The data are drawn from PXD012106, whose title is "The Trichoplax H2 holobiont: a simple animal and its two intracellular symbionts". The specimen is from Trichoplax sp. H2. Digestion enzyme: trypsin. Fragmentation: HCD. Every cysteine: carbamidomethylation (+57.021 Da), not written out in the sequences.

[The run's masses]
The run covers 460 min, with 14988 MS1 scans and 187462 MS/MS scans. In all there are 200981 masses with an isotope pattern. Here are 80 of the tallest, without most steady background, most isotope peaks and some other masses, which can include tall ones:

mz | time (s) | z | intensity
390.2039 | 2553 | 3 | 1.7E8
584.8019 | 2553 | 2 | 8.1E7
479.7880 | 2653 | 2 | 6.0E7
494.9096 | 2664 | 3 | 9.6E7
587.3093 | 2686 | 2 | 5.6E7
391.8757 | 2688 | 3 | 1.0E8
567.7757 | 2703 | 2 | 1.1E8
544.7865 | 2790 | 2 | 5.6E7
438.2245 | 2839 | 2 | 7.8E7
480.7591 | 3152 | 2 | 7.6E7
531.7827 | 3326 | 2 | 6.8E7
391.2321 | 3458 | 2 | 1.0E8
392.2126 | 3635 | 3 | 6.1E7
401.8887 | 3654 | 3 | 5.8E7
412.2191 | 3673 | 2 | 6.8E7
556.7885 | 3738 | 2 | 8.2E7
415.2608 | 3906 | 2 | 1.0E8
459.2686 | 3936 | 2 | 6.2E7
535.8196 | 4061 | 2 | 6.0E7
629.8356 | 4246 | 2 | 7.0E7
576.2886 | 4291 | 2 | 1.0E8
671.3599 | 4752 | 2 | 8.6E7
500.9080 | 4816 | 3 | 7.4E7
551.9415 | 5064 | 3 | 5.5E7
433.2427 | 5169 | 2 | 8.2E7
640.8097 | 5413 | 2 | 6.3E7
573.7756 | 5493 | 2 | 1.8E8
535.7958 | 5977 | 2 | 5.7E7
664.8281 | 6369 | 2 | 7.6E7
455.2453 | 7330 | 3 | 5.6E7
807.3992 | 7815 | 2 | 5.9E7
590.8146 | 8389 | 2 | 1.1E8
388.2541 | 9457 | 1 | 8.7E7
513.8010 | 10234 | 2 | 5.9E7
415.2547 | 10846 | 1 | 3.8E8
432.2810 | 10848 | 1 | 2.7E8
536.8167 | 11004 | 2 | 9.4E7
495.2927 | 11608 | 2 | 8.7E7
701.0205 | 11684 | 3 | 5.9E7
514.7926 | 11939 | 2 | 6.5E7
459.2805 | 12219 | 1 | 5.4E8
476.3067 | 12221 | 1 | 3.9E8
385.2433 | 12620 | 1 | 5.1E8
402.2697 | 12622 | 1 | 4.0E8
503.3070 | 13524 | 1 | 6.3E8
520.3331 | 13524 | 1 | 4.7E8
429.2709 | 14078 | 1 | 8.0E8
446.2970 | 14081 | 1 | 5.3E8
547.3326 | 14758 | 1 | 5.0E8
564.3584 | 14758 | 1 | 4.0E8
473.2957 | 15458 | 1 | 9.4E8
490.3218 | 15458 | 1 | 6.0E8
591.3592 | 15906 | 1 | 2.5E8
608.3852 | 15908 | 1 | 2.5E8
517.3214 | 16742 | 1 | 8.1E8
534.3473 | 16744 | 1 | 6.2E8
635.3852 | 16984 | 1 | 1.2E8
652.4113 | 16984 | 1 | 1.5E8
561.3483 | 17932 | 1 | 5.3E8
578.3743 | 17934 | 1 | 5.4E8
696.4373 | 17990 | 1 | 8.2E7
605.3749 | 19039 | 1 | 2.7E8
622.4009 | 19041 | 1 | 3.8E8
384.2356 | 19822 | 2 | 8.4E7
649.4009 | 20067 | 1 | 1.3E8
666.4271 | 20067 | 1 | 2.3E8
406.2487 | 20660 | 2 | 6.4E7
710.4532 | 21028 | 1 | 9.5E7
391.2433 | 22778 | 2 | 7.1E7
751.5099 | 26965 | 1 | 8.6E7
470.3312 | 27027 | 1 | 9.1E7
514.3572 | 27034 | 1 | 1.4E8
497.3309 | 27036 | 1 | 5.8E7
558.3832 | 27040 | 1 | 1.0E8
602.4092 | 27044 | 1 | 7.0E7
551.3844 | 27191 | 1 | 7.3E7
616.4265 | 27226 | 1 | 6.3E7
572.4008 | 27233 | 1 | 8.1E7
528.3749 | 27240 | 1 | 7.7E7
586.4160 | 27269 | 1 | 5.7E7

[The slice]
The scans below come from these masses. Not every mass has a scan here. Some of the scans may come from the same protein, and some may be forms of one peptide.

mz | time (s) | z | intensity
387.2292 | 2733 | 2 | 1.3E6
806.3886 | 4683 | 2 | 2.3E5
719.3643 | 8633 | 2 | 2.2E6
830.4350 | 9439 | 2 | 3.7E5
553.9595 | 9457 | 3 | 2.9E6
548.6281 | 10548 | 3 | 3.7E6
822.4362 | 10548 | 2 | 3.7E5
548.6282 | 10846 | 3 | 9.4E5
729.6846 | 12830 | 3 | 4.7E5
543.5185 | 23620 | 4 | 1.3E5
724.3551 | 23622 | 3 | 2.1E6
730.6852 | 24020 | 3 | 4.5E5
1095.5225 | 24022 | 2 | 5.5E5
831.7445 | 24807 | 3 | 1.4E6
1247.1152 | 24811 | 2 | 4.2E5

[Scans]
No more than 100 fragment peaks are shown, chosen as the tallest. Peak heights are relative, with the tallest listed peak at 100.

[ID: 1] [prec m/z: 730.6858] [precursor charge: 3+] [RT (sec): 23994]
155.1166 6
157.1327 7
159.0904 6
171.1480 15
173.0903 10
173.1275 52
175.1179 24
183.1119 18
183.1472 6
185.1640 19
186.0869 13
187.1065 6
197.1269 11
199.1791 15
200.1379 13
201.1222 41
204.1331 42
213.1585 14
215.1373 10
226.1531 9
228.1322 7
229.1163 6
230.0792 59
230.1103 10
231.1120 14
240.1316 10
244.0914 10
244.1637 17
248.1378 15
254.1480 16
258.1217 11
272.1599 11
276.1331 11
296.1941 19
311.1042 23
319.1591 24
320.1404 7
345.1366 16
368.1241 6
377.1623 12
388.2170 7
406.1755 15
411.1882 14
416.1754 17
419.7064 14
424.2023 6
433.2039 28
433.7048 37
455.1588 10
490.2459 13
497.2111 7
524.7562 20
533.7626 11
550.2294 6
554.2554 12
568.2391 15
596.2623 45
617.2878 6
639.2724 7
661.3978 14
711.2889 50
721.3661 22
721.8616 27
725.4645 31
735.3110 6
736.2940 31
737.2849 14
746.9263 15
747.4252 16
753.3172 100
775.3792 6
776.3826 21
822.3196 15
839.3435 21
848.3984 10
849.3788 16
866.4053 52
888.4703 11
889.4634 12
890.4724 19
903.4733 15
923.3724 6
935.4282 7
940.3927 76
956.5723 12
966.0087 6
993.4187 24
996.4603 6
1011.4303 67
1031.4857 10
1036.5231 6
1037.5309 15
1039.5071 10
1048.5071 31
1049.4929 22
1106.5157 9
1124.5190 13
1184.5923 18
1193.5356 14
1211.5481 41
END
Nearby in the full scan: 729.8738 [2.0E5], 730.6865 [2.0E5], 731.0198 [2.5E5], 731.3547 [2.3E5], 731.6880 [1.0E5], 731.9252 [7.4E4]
Likeliest peptide: YM(ox)GSLANILSIATQDYNDGK (prob. 0.99)
Source protein: Metallo-beta-lactamase domain-containing protein (TRIADDRAFT_37642, B3RTI2, Trichoplax adhaerens)
Assignments: {"204.1331": "y2", "319.1591": "y3", "433.2039": "y4", "596.2623": "y5", "711.2889": "y6", "839.3435": "y7", "940.3927": "y8", "1011.4303": "y9", "1124.5190": "y10", "1211.5481": "y11", "776.3826": "y14 2+", "311.1042": "b2", "368.1241": "b3", "455.1588": "b4", "568.2391": "b5", "639.2724": "b6", "753.3172": "b7", "866.4053": "b8", "187.1065": "y2-NH3", "416.1754": "y4-NH3", "822.3196": "y7-NH3", "923.3724": "y8-NH3", "993.4187": "y9-H2O", "497.2111": "y9-H2O 2+", "1106.5157": "y10-H2O", "1193.5356": "y11-H2O", "550.2294": "b5-H2O", "735.3110": "b7-H2O", "736.2940": "b7-NH3", "848.3984": "b8-H2O", "849.3788": "b8-NH3", "1048.5071": "b10-H2O", "1049.4929": "b10-NH3", "173.0903": "internal AT", "173.1275": "internal SL-CO", "183.1119": "internal SL-H2O", "186.0869": "internal AN", "200.1379": "internal NI-CO", "201.1222": "internal SL", "228.1322": "internal NI", "230.1103": "internal TQ", "244.0914": "internal QD", "254.1480": "internal SLA-H2O", "272.1599": "internal SLA", "345.1366": "internal TQD"}

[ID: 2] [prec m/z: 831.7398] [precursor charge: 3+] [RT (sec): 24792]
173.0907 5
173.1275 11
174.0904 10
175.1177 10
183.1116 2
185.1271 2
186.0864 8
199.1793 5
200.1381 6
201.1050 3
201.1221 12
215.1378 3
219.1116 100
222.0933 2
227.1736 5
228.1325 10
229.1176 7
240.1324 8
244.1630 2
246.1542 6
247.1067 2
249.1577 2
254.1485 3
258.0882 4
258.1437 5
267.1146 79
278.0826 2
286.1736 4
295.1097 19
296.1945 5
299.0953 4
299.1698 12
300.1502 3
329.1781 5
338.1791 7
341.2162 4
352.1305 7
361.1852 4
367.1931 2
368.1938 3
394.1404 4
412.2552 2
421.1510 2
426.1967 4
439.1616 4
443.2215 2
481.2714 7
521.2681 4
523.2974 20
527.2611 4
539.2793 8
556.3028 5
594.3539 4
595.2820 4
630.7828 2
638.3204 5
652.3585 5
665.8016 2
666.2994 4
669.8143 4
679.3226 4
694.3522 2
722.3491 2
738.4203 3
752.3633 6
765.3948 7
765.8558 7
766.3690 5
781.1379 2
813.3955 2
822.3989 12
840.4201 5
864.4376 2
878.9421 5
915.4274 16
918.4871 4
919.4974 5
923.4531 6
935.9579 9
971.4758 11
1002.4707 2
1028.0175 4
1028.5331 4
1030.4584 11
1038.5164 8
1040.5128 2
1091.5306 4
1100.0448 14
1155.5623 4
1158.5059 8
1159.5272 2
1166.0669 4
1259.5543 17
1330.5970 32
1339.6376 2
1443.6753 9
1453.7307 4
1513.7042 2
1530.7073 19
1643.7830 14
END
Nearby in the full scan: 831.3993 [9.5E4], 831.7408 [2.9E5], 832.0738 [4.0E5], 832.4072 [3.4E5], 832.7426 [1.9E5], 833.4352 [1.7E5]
Likeliest peptide: YMGSLANILSIATQDYNDGKYR (prob. 0.99)
Source protein: Metallo-beta-lactamase domain-containing protein (TRIADDRAFT_37642, B3RTI2, Trichoplax adhaerens)
Assignments: {"175.1177": "y1", "338.1791": "y2", "523.2974": "y4", "638.3204": "y5", "752.3633": "y6", "915.4274": "y7", "1030.4584": "y8", "1158.5059": "y9", "1259.5543": "y10", "1330.5970": "y11", "665.8016": "y11 2+", "1443.6753": "y12", "722.3491": "y12 2+", "1530.7073": "y13", "765.8558": "y13 2+", "1643.7830": "y14", "822.3989": "y14 2+", "878.9421": "y15 2+", "935.9579": "y16 2+", "971.4758": "y17 2+", "1028.0175": "y18 2+", "1100.0448": "y20 2+", "295.1097": "b2", "352.1305": "b3", "439.1616": "b4", "813.3955": "y14-H2O 2+", "1091.5306": "y20-NH3 2+", "421.1510": "b4-H2O", "267.1146": "a2", "173.0907": "internal AT", "173.1275": "internal SL-CO", "183.1116": "internal SL-H2O", "185.1271": "internal LA", "186.0864": "internal AN", "199.1793": "internal IL-CO", "200.1381": "internal NI-CO", "201.1221": "internal SL", "227.1736": "internal IL", "228.1325": "internal NI", "240.1324": "internal GSL-H2O", "258.1437": "internal GSL", "286.1736": "internal IAT", "299.1698": "internal LAN", "329.1781": "internal GSLA", "341.2162": "internal NIL", "412.2552": "internal LANI"}

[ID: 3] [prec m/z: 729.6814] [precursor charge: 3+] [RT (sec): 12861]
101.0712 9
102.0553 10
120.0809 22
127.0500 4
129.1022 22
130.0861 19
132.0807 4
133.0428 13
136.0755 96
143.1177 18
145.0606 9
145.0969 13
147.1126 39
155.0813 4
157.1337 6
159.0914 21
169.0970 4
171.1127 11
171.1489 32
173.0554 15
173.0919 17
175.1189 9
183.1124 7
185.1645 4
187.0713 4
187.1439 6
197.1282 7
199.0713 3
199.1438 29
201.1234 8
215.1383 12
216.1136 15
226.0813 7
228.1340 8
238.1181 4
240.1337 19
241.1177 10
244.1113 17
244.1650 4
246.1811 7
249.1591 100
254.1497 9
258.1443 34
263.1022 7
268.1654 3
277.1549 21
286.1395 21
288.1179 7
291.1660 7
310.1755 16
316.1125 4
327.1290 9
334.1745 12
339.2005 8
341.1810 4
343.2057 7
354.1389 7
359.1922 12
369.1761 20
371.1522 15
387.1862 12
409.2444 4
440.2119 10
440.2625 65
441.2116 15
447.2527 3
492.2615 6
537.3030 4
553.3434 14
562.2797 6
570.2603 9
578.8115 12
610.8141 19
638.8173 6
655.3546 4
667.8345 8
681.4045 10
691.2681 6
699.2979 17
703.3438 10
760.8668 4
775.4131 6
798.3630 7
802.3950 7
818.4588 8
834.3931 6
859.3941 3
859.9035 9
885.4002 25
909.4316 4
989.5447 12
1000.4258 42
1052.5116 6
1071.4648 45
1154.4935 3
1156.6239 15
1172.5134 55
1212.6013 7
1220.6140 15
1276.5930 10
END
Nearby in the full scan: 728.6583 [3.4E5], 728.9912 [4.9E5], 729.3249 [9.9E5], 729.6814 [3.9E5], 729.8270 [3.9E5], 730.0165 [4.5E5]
Likeliest peptide: YIGWFDANPASM(ox)HQLPPAR (prob. 0.90)
Source protein: Metallo-beta-lactamase domain-containing protein (TRIADDRAFT_37642, B3RTI2, Trichoplax adhaerens)
Assignments: {"175.1189": "y1", "343.2057": "y3", "440.2625": "y4", "553.3434": "y5", "681.4045": "y6", "818.4588": "y7", "1052.5116": "y9", "562.2797": "y10 2+", "1220.6140": "y11", "610.8141": "y11 2+", "667.8345": "y12 2+", "703.3438": "y13 2+", "760.8668": "y14 2+", "834.3931": "y15 2+", "277.1549": "b2", "334.1745": "b3", "1156.6239": "y11-CH4SO", "578.8115": "y11-CH4SO 2+", "802.3950": "y15-CH4SO 2+", "249.1591": "a2", "339.2005": "internal QLP", "101.0712": "immonium Q", "120.0809": "immonium F", "136.0755": "immonium Y", "159.0914": "immonium W"}

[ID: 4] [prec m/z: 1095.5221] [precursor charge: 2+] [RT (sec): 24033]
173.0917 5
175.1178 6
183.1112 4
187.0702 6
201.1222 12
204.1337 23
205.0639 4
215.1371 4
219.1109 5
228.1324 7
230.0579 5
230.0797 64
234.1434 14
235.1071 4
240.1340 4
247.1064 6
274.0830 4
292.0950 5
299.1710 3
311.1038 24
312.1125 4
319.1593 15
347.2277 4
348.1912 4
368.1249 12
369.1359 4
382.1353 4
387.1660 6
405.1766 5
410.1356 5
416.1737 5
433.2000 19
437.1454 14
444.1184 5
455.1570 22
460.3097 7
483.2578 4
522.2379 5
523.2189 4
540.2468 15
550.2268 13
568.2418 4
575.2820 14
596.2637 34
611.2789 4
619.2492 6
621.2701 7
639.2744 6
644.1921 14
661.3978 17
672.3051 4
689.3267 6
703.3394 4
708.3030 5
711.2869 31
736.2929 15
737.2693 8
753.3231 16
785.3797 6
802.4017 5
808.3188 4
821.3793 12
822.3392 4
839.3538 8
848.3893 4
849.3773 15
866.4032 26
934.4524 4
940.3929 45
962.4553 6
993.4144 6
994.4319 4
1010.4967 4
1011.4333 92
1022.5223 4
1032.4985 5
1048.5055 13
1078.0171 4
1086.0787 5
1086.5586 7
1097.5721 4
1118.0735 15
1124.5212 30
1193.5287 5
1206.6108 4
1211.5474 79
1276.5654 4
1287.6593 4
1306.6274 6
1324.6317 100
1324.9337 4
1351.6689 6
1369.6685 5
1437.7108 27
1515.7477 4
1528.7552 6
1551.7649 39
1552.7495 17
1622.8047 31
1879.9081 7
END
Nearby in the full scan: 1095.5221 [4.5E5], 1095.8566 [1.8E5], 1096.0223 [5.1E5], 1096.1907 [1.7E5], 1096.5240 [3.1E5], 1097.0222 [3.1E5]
The same neutral mass as scan 1, at another charge. Recurring here: that scan's y4, y5, y6, y7, y8, y9, y10 and y11.
Likeliest peptide: YM(ox)GSLANILSIATQDYNDGK (prob. 0.99)
Source protein: Metallo-beta-lactamase domain-containing protein (TRIADDRAFT_37642, B3RTI2, Trichoplax adhaerens)
Assignments: {"204.1337": "y2", "319.1593": "y3", "433.2000": "y4", "596.2637": "y5", "711.2869": "y6", "839.3538": "y7", "940.3929": "y8", "1011.4333": "y9", "1124.5212": "y10", "1211.5474": "y11", "1324.6317": "y12", "1437.7108": "y13", "1551.7649": "y14", "1622.8047": "y15", "1879.9081": "y18", "311.1038": "b2", "368.1249": "b3", "455.1570": "b4", "568.2418": "b5", "639.2744": "b6", "753.3231": "b7", "866.4032": "b8", "1351.6689": "b13", "416.1737": "y4-NH3", "993.4144": "y9-H2O", "1193.5287": "y11-H2O", "1306.6274": "y12-H2O", "247.1064": "b2-CH4SO", "437.1454": "b4-H2O", "550.2268": "b5-H2O", "575.2820": "b6-CH4SO", "621.2701": "b6-H2O", "689.3267": "b7-CH4SO", "736.2929": "b7-NH3", "802.4017": "b8-CH4SO", "848.3893": "b8-H2O", "849.3773": "b8-NH3", "962.4553": "b9-NH3", "1048.5055": "b10-H2O", "540.2468": "a5", "611.2789": "a6", "173.0917": "internal AT", "183.1112": "internal SL-H2O", "201.1222": "internal SL", "205.0639": "internal M(ox)G", "228.1324": "internal NI", "274.0830": "internal M(ox)GS-H2O", "292.0950": "internal M(ox)GS", "299.1710": "internal LAN", "405.1766": "internal M(ox)GSL"}

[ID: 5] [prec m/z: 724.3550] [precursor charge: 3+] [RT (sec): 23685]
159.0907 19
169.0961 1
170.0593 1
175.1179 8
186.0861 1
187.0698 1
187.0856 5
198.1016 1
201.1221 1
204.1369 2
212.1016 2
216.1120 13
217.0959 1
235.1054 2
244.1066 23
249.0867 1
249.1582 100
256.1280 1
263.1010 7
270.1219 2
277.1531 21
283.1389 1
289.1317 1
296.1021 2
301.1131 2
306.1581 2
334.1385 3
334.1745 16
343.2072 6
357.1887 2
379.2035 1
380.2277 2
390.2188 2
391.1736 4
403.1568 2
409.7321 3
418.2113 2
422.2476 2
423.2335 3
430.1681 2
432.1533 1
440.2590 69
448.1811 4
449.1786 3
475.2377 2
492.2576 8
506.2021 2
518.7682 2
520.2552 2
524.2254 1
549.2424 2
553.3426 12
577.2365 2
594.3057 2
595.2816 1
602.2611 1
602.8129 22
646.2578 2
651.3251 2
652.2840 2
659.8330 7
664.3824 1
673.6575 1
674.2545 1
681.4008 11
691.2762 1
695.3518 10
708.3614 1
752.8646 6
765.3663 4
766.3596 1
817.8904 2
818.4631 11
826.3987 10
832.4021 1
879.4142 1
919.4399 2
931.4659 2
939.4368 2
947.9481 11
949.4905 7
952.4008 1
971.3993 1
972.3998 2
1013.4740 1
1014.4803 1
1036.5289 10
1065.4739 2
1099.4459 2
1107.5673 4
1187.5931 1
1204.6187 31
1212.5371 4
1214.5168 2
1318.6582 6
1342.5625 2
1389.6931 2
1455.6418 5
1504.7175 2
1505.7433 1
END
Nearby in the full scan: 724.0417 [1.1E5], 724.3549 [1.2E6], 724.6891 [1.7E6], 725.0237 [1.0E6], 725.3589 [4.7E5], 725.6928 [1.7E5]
Compared with scan 3, this peptide measures about 15.98 Da lighter. The peaks in common include that scan's b2, b3, y1, y3, y4, y5, y6 and y7. Shifted by that mass, divided by the ion's charge: scan 3's y9 to 1036.5289, y11 to 1204.6187, y11 2+ to 602.8129, y12 2+ to 659.8330, y13 2+ to 695.3518.
Likeliest peptide: YIGWFDANPASMHQLPPAR (prob. 0.99)
Source protein: Metallo-beta-lactamase domain-containing protein (TRIADDRAFT_37642, B3RTI2, Trichoplax adhaerens)
Assignments: {"175.1179": "y1", "343.2072": "y3", "440.2590": "y4", "553.3426": "y5", "681.4008": "y6", "818.4631": "y7", "409.7321": "y7 2+", "949.4905": "y8", "1036.5289": "y9", "518.7682": "y9 2+", "1107.5673": "y10", "1204.6187": "y11", "602.8129": "y11 2+", "1318.6582": "y12", "659.8330": "y12 2+", "1389.6931": "y13", "695.3518": "y13 2+", "1504.7175": "y14", "752.8646": "y14 2+", "826.3987": "y15 2+", "919.4399": "y16 2+", "947.9481": "y17 2+", "277.1531": "b2", "334.1745": "b3", "520.2552": "b4", "422.2476": "y4-H2O", "423.2335": "y4-NH3", "1187.5931": "y11-NH3", "651.3251": "y12-NH3 2+", "817.8904": "y15-NH3 2+", "939.4368": "y17-NH3 2+", "249.1582": "a2", "492.2576": "a4", "169.0961": "internal PA", "186.0861": "internal AN", "187.0698": "internal DA", "212.1016": "internal NP", "216.1120": "internal GW-CO", "235.1054": "internal FD-CO", "244.1066": "internal GW", "256.1280": "internal PAS", "263.1010": "internal FD", "283.1389": "internal ANP", "301.1131": "internal DAN", "334.1385": "internal FDA", "357.1887": "internal IGW", "379.2035": "internal HQL", "391.1736": "internal GWF", "448.1811": "internal FDAN", "449.1786": "internal WFD", "506.2021": "internal GWFD", "524.2254": "internal PASMH", "652.2840": "internal PASMHQ", "159.0907": "immonium W"}

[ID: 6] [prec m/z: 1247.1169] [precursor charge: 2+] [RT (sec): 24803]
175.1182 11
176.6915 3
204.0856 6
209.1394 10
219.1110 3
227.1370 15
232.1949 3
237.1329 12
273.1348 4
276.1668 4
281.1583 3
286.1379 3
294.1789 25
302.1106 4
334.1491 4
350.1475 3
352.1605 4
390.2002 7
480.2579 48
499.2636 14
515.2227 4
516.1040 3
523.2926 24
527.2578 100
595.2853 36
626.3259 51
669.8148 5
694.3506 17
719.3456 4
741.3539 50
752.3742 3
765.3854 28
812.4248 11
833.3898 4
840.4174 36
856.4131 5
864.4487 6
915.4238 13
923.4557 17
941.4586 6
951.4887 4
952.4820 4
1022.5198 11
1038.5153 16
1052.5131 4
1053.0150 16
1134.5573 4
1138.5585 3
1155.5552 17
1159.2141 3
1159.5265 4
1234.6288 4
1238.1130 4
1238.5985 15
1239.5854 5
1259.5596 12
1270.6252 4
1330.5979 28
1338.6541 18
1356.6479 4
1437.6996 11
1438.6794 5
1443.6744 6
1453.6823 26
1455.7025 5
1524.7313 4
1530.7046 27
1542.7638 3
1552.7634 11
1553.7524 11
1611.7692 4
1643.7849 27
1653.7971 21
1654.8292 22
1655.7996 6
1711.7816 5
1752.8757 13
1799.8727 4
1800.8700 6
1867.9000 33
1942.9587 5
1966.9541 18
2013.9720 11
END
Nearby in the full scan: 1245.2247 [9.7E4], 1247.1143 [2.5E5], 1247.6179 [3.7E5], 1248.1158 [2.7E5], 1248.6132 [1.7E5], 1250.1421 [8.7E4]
The same neutral mass as scan 2, at another charge and at about the same time. The peaks in common include that scan's y4, y6, y7, y10, y11, y12, y13 and y14.
Likeliest peptide: YMGSLANILSIATQDYNDGKYR (prob. 0.90)
Source protein: Metallo-beta-lactamase domain-containing protein (TRIADDRAFT_37642, B3RTI2, Trichoplax adhaerens)
Assignments: {"175.1182": "y1", "523.2926": "y4", "752.3742": "y6", "915.4238": "y7", "1259.5596": "y10", "1330.5979": "y11", "1443.6744": "y12", "1530.7046": "y13", "1643.7849": "y14", "1234.6288": "b12", "833.3898": "b8-NH3", "1238.1130": "parent-H2O 2+", "1238.5985": "parent-NH3 2+"}

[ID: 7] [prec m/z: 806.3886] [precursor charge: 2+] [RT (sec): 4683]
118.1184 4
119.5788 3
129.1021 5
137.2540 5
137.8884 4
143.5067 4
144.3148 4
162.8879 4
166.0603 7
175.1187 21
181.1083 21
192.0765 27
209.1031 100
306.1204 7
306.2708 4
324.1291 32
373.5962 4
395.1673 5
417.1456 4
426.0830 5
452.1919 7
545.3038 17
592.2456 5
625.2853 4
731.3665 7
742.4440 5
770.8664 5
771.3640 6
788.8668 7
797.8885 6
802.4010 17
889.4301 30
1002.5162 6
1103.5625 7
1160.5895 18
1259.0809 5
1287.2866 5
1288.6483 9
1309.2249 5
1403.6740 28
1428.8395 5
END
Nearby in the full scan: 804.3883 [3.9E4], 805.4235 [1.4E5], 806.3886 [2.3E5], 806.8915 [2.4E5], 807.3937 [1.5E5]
Likeliest peptide: AHDQGTLSAADEQLR (prob. 0.99)
Source protein: Metallo-beta-lactamase domain-containing protein (TRIADDRAFT_37642, B3RTI2, Trichoplax adhaerens)
Assignments: {"175.1187": "y1", "545.3038": "y4", "731.3665": "y6", "802.4010": "y7", "889.4301": "y8", "1002.5162": "y9", "1103.5625": "y10", "1160.5895": "y11", "1288.6483": "y12", "1403.6740": "y13", "770.8664": "y14 2+", "209.1031": "b2", "324.1291": "b3", "452.1919": "b4", "306.1204": "b3-H2O", "592.2456": "b6-H2O", "181.1083": "a2", "771.3640": "y14 2+ iso1"}

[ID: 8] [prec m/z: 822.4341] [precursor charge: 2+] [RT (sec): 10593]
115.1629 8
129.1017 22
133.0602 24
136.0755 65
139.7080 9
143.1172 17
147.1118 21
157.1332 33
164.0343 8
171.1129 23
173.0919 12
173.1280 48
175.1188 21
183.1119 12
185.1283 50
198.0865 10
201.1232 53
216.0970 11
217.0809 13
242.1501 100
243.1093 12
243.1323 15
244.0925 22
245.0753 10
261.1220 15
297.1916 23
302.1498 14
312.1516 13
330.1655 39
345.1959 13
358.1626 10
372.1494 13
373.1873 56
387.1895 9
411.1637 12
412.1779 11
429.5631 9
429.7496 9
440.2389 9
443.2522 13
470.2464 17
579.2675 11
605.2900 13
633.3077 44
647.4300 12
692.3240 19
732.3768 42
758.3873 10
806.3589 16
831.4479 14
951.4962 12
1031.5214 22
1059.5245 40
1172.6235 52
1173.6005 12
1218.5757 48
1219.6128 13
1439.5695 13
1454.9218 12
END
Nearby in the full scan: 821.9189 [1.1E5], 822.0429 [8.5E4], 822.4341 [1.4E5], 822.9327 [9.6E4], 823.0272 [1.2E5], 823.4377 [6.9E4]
Likeliest peptide: AVAMVLNNVVYGTHR (prob. 0.99)
Source protein: Metallo-beta-lactamase domain-containing protein (TRIADDRAFT_37642, B3RTI2, Trichoplax adhaerens)
Assignments: {"175.1188": "y1", "470.2464": "y4", "633.3077": "y5", "732.3768": "y6", "831.4479": "y7", "1059.5245": "y9", "1172.6235": "y10", "171.1129": "b2", "242.1501": "b3", "373.1873": "b4", "143.1172": "a2", "345.1959": "a4", "136.0755": "immonium Y"}

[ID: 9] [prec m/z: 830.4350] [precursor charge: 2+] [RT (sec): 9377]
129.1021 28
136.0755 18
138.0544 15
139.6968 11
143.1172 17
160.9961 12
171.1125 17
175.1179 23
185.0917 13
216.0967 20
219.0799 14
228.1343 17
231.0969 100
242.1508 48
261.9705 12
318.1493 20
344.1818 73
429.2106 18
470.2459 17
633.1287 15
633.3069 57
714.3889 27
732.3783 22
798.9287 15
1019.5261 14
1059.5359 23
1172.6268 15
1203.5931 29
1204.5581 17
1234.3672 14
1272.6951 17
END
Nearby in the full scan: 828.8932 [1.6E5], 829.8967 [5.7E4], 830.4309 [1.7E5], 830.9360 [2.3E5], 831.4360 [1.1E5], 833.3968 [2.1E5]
Relative to scan 8, this peptide measures about 16.00 Da heavier. Recurring here: that scan's b2, b3, y1, y4, y5, y6, y9 and y10.
Likeliest peptide: AVAM(ox)VLNNVVYGTHR (prob. 0.99)
Source protein: Metallo-beta-lactamase domain-containing protein (TRIADDRAFT_37642, B3RTI2, Trichoplax adhaerens)
Assignments: {"175.1179": "y1", "470.2459": "y4", "633.3069": "y5", "732.3783": "y6", "1059.5359": "y9", "1172.6268": "y10", "171.1125": "b2", "242.1508": "b3", "143.1172": "a2", "318.1493": "internal VAM(ox)", "136.0755": "immonium Y"}

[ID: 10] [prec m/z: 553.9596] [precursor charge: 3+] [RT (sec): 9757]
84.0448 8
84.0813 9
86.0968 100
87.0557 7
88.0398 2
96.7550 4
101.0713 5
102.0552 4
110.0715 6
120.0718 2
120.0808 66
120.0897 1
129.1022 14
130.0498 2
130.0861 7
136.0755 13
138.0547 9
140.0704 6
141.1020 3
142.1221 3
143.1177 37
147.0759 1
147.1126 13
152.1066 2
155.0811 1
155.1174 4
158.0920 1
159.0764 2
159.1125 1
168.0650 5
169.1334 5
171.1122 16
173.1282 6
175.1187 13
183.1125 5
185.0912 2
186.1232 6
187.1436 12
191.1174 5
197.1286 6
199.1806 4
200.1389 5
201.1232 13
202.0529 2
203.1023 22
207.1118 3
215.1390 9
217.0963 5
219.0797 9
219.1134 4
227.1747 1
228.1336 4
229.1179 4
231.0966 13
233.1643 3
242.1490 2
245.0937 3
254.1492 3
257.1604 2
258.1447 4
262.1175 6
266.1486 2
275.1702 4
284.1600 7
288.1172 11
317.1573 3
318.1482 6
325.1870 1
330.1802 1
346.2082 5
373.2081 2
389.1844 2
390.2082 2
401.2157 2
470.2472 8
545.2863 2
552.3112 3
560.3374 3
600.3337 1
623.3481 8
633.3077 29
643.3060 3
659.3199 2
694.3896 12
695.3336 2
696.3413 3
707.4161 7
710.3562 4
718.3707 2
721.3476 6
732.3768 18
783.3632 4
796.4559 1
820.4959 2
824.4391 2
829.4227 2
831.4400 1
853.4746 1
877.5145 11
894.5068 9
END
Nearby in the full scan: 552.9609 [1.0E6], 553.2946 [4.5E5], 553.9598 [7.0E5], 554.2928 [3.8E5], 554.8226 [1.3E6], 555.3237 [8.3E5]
Same neutral mass as scan 9, in a different charge state, but 6 min later. Shared peaks include scan 9's b2, b3, y1, y4, y5 and y6.
Likeliest peptide: AVAM(ox)VLNNVVYGTHR (prob. 0.99)
Source protein: Metallo-beta-lactamase domain-containing protein (TRIADDRAFT_37642, B3RTI2, Trichoplax adhaerens)
Assignments: {"175.1187": "y1", "470.2472": "y4", "633.3077": "y5", "317.1573": "y5 2+", "732.3768": "y6", "831.4400": "y7", "171.1122": "b2", "242.1490": "b3", "389.1844": "b4", "829.4227": "b8", "158.0920": "y1-NH3", "325.1870": "b4-CH4SO", "143.1177": "a2", "318.1482": "internal VAM(ox)", "86.0968": "immonium L/I", "87.0557": "immonium N", "110.0715": "immonium H", "136.0755": "immonium Y"}
Looks chimeric with: LTSLAATIYR (2+, m/z 554.82): b2 215.1390, y4 552.3112, y5 623.3481, y6 694.3896, y8 894.5068

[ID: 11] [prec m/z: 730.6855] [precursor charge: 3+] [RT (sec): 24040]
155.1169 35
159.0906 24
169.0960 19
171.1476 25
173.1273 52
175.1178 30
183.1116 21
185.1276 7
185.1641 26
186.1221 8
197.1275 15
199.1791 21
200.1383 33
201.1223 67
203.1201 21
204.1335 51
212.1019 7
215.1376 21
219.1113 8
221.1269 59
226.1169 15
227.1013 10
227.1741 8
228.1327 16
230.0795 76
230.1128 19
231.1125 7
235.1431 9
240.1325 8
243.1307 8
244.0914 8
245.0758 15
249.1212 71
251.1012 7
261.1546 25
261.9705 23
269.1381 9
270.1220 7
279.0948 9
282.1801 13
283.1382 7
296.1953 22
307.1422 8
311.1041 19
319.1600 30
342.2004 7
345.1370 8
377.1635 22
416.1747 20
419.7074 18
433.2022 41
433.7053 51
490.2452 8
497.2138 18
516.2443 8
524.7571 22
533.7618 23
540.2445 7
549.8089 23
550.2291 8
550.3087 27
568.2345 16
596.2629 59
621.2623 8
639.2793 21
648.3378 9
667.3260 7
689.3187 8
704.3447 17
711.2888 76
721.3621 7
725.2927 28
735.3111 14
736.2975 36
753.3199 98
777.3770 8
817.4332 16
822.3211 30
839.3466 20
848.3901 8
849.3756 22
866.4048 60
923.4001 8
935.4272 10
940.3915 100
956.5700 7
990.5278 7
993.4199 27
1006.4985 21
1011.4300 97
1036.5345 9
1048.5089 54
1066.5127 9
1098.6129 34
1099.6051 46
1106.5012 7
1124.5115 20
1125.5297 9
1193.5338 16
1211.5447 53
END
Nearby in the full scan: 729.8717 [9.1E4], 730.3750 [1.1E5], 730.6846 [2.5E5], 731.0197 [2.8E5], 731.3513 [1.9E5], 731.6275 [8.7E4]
The same precursor as scan 1. The peaks in common include that scan's y4, y5, y6, y7, y8, y9, y10 and y11.
Likeliest peptide: YM(ox)GSLANILSIATQDYNDGK (prob. 0.99)
Source protein: Metallo-beta-lactamase domain-containing protein (TRIADDRAFT_37642, B3RTI2, Trichoplax adhaerens)
Assignments: {"204.1335": "y2", "319.1600": "y3", "433.2022": "y4", "596.2629": "y5", "711.2888": "y6", "839.3466": "y7", "940.3915": "y8", "1011.4300": "y9", "1124.5115": "y10", "1211.5447": "y11", "311.1041": "b2", "568.2345": "b5", "639.2793": "b6", "753.3199": "b7", "866.4048": "b8", "1066.5127": "b10", "186.1221": "y2-H2O", "416.1747": "y4-NH3", "822.3211": "y7-NH3", "993.4199": "y9-H2O", "497.2138": "y9-H2O 2+", "1106.5012": "y10-H2O", "1193.5338": "y11-H2O", "550.2291": "b5-H2O", "621.2623": "b6-H2O", "689.3187": "b7-CH4SO", "735.3111": "b7-H2O", "736.2975": "b7-NH3", "848.3901": "b8-H2O", "849.3756": "b8-NH3", "1048.5089": "b10-H2O", "540.2445": "a5", "173.1273": "internal SL-CO", "183.1116": "internal SL-H2O", "185.1276": "internal LA", "199.1791": "internal IL-CO", "200.1383": "internal NI-CO", "201.1223": "internal SL", "212.1019": "internal TQ-H2O", "227.1741": "internal IL", "228.1327": "internal NI", "230.1128": "internal TQ", "244.0914": "internal QD", "251.1012": "internal DY-CO", "279.0948": "internal DY", "345.1370": "internal TQD"}

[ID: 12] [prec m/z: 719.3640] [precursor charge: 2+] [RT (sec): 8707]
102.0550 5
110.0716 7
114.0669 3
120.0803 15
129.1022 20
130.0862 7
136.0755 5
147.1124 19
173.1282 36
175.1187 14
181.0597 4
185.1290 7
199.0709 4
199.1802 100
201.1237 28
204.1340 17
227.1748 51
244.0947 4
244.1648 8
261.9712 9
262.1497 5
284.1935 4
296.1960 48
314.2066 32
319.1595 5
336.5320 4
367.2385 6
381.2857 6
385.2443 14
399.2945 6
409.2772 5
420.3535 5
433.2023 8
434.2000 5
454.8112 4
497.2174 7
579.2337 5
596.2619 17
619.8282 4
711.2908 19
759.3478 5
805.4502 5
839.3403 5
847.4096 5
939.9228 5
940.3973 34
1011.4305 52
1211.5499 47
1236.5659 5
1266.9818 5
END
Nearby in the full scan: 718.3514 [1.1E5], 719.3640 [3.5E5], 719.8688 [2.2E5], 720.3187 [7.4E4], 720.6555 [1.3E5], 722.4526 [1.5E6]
Relative to scan 4, the neutral mass is about 752.32 Da lighter. The peaks in common include scan 4's y2, y3, y4, y5, y6, y8, y9 and y11.
Likeliest peptide: ILSIATQDYNDGK (prob. 0.99)
Source protein: Metallo-beta-lactamase domain-containing protein (TRIADDRAFT_37642, B3RTI2, Trichoplax adhaerens)
Assignments: {"147.1124": "y1", "204.1340": "y2", "319.1595": "y3", "433.2023": "y4", "596.2619": "y5", "711.2908": "y6", "940.3973": "y8", "1011.4305": "y9", "1211.5499": "y11", "227.1748": "b2", "314.2066": "b3", "129.1022": "y1-H2O", "130.0862": "y1-NH3", "579.2337": "y5-NH3", "497.2174": "y9-H2O 2+", "296.1960": "b3-H2O", "409.2772": "b4-H2O", "199.1802": "a2", "173.1282": "internal LS-CO", "185.1290": "internal IA", "201.1237": "internal LS", "385.2443": "internal LSIA", "136.0755": "immonium Y"}

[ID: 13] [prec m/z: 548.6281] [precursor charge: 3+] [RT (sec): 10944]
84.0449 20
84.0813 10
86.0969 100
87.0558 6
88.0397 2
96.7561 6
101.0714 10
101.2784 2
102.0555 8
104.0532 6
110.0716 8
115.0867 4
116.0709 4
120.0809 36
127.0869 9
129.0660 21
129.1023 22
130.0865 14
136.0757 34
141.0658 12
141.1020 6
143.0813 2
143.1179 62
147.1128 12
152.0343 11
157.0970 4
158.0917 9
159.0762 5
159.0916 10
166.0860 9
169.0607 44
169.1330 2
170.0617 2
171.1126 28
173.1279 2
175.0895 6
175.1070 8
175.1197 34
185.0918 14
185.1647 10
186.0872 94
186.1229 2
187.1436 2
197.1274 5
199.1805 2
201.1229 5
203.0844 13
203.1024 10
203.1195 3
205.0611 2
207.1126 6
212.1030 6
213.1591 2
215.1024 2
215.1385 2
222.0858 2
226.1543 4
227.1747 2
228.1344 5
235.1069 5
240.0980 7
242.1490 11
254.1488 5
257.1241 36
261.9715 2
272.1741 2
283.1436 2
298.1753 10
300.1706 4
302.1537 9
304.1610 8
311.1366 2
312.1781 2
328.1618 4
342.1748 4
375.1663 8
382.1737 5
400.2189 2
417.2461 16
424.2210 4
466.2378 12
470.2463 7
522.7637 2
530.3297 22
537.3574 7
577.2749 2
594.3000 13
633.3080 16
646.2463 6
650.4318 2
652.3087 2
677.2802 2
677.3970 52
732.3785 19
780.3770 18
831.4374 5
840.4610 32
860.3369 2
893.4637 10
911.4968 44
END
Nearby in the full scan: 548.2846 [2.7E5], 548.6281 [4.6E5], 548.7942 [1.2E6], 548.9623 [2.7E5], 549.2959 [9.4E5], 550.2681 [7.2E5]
Same neutral mass as scan 8, in a different charge state, but 6 min later. Shared peaks include that scan's b2, b3, y1, y4, y5, y6 and y7.
Likeliest peptide: AVAMVLNNVVYGTHR (prob. 0.99)
Source protein: Metallo-beta-lactamase domain-containing protein (TRIADDRAFT_37642, B3RTI2, Trichoplax adhaerens)
Assignments: {"175.1197": "y1", "312.1781": "y2", "207.1126": "y3 2+", "470.2463": "y4", "633.3080": "y5", "732.3785": "y6", "831.4374": "y7", "171.1126": "b2", "242.1490": "b3", "158.0917": "y1-NH3", "143.1179": "a2", "302.1537": "internal VAM", "328.1618": "internal NNV", "342.1748": "internal LNN", "86.0969": "immonium L/I", "87.0558": "immonium N", "104.0532": "immonium M", "110.0716": "immonium H", "136.0757": "immonium Y"}
Looks chimeric with: GQAYFLLER (2+, m/z 548.79): b2 186.0872, b3 257.1241, y2 304.1610, y3 417.2461, y4 530.3297, y5 677.3970, y6 840.4610, y7 911.4968

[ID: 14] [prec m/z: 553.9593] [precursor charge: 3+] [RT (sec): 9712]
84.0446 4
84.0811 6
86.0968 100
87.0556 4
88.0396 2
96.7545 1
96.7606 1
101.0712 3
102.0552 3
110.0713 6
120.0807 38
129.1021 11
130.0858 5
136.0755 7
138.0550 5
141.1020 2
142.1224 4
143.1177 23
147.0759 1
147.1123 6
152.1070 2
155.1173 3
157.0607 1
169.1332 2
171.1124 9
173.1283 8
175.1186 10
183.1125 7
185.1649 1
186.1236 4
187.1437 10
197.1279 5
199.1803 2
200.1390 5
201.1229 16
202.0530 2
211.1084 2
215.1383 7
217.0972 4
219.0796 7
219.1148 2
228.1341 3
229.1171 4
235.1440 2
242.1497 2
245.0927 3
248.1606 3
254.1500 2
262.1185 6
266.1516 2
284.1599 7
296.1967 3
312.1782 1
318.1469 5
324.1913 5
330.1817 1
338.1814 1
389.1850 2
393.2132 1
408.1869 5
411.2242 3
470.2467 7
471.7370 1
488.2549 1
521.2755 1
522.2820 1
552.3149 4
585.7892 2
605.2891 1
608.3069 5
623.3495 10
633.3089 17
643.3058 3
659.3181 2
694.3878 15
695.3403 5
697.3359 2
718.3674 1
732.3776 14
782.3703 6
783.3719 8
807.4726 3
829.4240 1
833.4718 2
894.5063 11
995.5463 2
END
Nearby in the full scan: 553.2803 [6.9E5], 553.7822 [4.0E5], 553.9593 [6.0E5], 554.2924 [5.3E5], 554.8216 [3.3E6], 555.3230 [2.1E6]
Same neutral mass as scan 9, at another charge, but 6 min later. Shared peaks include scan 9's b2, b3, y1, y4, y5 and y6.
Likeliest peptide: AVAM(ox)VLNNVVYGTHR (prob. 0.99)
Source protein: Metallo-beta-lactamase domain-containing protein (TRIADDRAFT_37642, B3RTI2, Trichoplax adhaerens)
Assignments: {"175.1186": "y1", "312.1782": "y2", "470.2467": "y4", "633.3089": "y5", "732.3776": "y6", "171.1124": "b2", "242.1497": "b3", "389.1850": "b4", "488.2549": "b5", "829.4240": "b8", "143.1177": "a2", "318.1469": "internal VAM(ox)", "86.0968": "immonium L/I", "87.0556": "immonium N", "110.0713": "immonium H", "136.0755": "immonium Y"}
Looks chimeric with: LTSLAATIYR (2+, m/z 554.82): b2 215.1383, y2 338.1814, y4 552.3149, y5 623.3495, y6 694.3878, y7 807.4726, y8 894.5063, y9 995.5463

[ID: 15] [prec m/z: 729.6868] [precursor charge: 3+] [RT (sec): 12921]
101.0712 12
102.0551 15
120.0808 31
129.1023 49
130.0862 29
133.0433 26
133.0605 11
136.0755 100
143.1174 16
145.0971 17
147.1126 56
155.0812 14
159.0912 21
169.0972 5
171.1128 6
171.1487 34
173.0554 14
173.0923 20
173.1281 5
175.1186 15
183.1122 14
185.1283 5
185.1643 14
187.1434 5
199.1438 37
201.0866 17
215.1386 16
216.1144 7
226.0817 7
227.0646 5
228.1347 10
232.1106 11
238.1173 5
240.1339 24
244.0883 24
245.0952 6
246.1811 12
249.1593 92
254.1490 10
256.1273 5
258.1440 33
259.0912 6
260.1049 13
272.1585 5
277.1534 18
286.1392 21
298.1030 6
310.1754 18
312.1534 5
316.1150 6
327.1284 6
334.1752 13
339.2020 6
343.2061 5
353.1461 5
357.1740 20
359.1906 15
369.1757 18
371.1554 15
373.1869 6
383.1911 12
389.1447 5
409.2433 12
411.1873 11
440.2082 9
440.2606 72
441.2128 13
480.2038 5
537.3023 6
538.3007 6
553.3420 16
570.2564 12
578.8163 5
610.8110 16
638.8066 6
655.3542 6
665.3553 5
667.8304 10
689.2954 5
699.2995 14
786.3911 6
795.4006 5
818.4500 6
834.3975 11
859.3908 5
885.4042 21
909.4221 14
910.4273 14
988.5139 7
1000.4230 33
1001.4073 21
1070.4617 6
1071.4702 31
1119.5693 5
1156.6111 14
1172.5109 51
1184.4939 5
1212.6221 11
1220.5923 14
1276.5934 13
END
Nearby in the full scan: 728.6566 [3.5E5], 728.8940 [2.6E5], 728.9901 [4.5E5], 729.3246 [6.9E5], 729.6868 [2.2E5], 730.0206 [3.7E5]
The same precursor as scan 3. Shared peaks include that scan's y1, y3, y4, y5, y7, y11 2+, y12 2+ and y15 2+.
Likeliest peptide: YIGWFDANPASM(ox)HQLPPAR (prob. 0.99)
Source protein: Metallo-beta-lactamase domain-containing protein (TRIADDRAFT_37642, B3RTI2, Trichoplax adhaerens)
Assignments: {"175.1186": "y1", "343.2061": "y3", "440.2606": "y4", "553.3420": "y5", "818.4500": "y7", "610.8110": "y11 2+", "667.8304": "y12 2+", "834.3975": "y15 2+", "277.1534": "b2", "334.1752": "b3", "1156.6111": "y11-CH4SO", "578.8163": "y11-CH4SO 2+", "249.1593": "a2", "238.1173": "internal PAS-H2O", "256.1273": "internal PAS", "339.2020": "internal QLP", "101.0712": "immonium Q", "120.0808": "immonium F", "136.0755": "immonium Y", "159.0912": "immonium W"}
Looks chimeric with: EADLCVLAENCDEQQYVK (3+, m/z 728.66): y1 147.1126, b2 201.0866, y2 246.1811, b3 316.1150, y3 409.2433, y4 537.3023, y5 665.3553, y7 909.4221

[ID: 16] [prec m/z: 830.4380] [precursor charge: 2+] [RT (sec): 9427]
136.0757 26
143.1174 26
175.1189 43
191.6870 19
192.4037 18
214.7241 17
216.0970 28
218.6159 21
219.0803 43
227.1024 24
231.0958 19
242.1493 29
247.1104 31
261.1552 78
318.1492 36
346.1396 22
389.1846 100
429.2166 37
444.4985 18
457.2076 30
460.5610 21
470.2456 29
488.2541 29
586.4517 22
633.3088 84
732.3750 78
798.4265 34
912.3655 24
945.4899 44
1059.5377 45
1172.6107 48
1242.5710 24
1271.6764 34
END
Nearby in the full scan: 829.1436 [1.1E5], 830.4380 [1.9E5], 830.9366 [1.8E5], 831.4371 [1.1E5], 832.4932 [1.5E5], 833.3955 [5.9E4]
The same neutral mass as scan 10, at another charge, but 6 min earlier. The peaks in common include that scan's b3, b4, y1, y4, y5 and y6.
Likeliest peptide: AVAM(ox)VLNNVVYGTHR (prob. 0.99)
Source protein: Metallo-beta-lactamase domain-containing protein (TRIADDRAFT_37642, B3RTI2, Trichoplax adhaerens)
Assignments: {"175.1189": "y1", "470.2456": "y4", "633.3088": "y5", "732.3750": "y6", "945.4899": "y8", "1059.5377": "y9", "1172.6107": "y10", "1271.6764": "y11", "242.1493": "b3", "389.1846": "b4", "488.2541": "b5", "143.1174": "a2", "219.0803": "internal AM(ox)", "247.1104": "internal M(ox)V", "318.1492": "internal VAM(ox)", "136.0757": "immonium Y"}

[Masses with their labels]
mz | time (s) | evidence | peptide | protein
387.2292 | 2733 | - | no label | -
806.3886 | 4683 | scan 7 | AHDQGTLSAADEQLR | Metallo-beta-lactamase domain-containing protein (B3RTI2)
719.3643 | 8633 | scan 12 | ILSIATQDYNDGK | Metallo-beta-lactamase domain-containing protein (B3RTI2)
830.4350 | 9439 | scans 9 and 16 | AVAM(ox)VLNNVVYGTHR | Metallo-beta-lactamase domain-containing protein (B3RTI2)
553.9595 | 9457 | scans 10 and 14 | AVAM(ox)VLNNVVYGTHR | Metallo-beta-lactamase domain-containing protein (B3RTI2)
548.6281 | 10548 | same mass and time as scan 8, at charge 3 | AVAMVLNNVVYGTHR | Metallo-beta-lactamase domain-containing protein (B3RTI2)
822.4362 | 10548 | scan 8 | AVAMVLNNVVYGTHR | Metallo-beta-lactamase domain-containing protein (B3RTI2)
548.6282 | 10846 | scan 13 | AVAMVLNNVVYGTHR | Metallo-beta-lactamase domain-containing protein (B3RTI2)
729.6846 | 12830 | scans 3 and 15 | YIGWFDANPASM(ox)HQLPPAR | Metallo-beta-lactamase domain-containing protein (B3RTI2)
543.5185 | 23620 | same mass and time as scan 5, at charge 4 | YIGWFDANPASMHQLPPAR | Metallo-beta-lactamase domain-containing protein (B3RTI2)
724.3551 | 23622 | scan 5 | YIGWFDANPASMHQLPPAR | Metallo-beta-lactamase domain-containing protein (B3RTI2)
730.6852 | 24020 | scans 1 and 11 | YM(ox)GSLANILSIATQDYNDGK | Metallo-beta-lactamase domain-containing protein (B3RTI2)
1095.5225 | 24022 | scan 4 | YM(ox)GSLANILSIATQDYNDGK | Metallo-beta-lactamase domain-containing protein (B3RTI2)
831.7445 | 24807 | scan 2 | YMGSLANILSIATQDYNDGKYR | Metallo-beta-lactamase domain-containing protein (B3RTI2)
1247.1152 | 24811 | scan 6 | YMGSLANILSIATQDYNDGKYR | Metallo-beta-lactamase domain-containing protein (B3RTI2)

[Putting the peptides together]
- Scans 1, 2, 3, 4, 5, 6, 7, 8, 9, 10, 11, 12, 13, 14, 15 and 16: 6 peptides of Metallo-beta-lactamase domain-containing protein (TRIADDRAFT_37642, B3RTI2, Trichoplax adhaerens). These scans cover residues 427-445 and 453-504 of its 697 residues.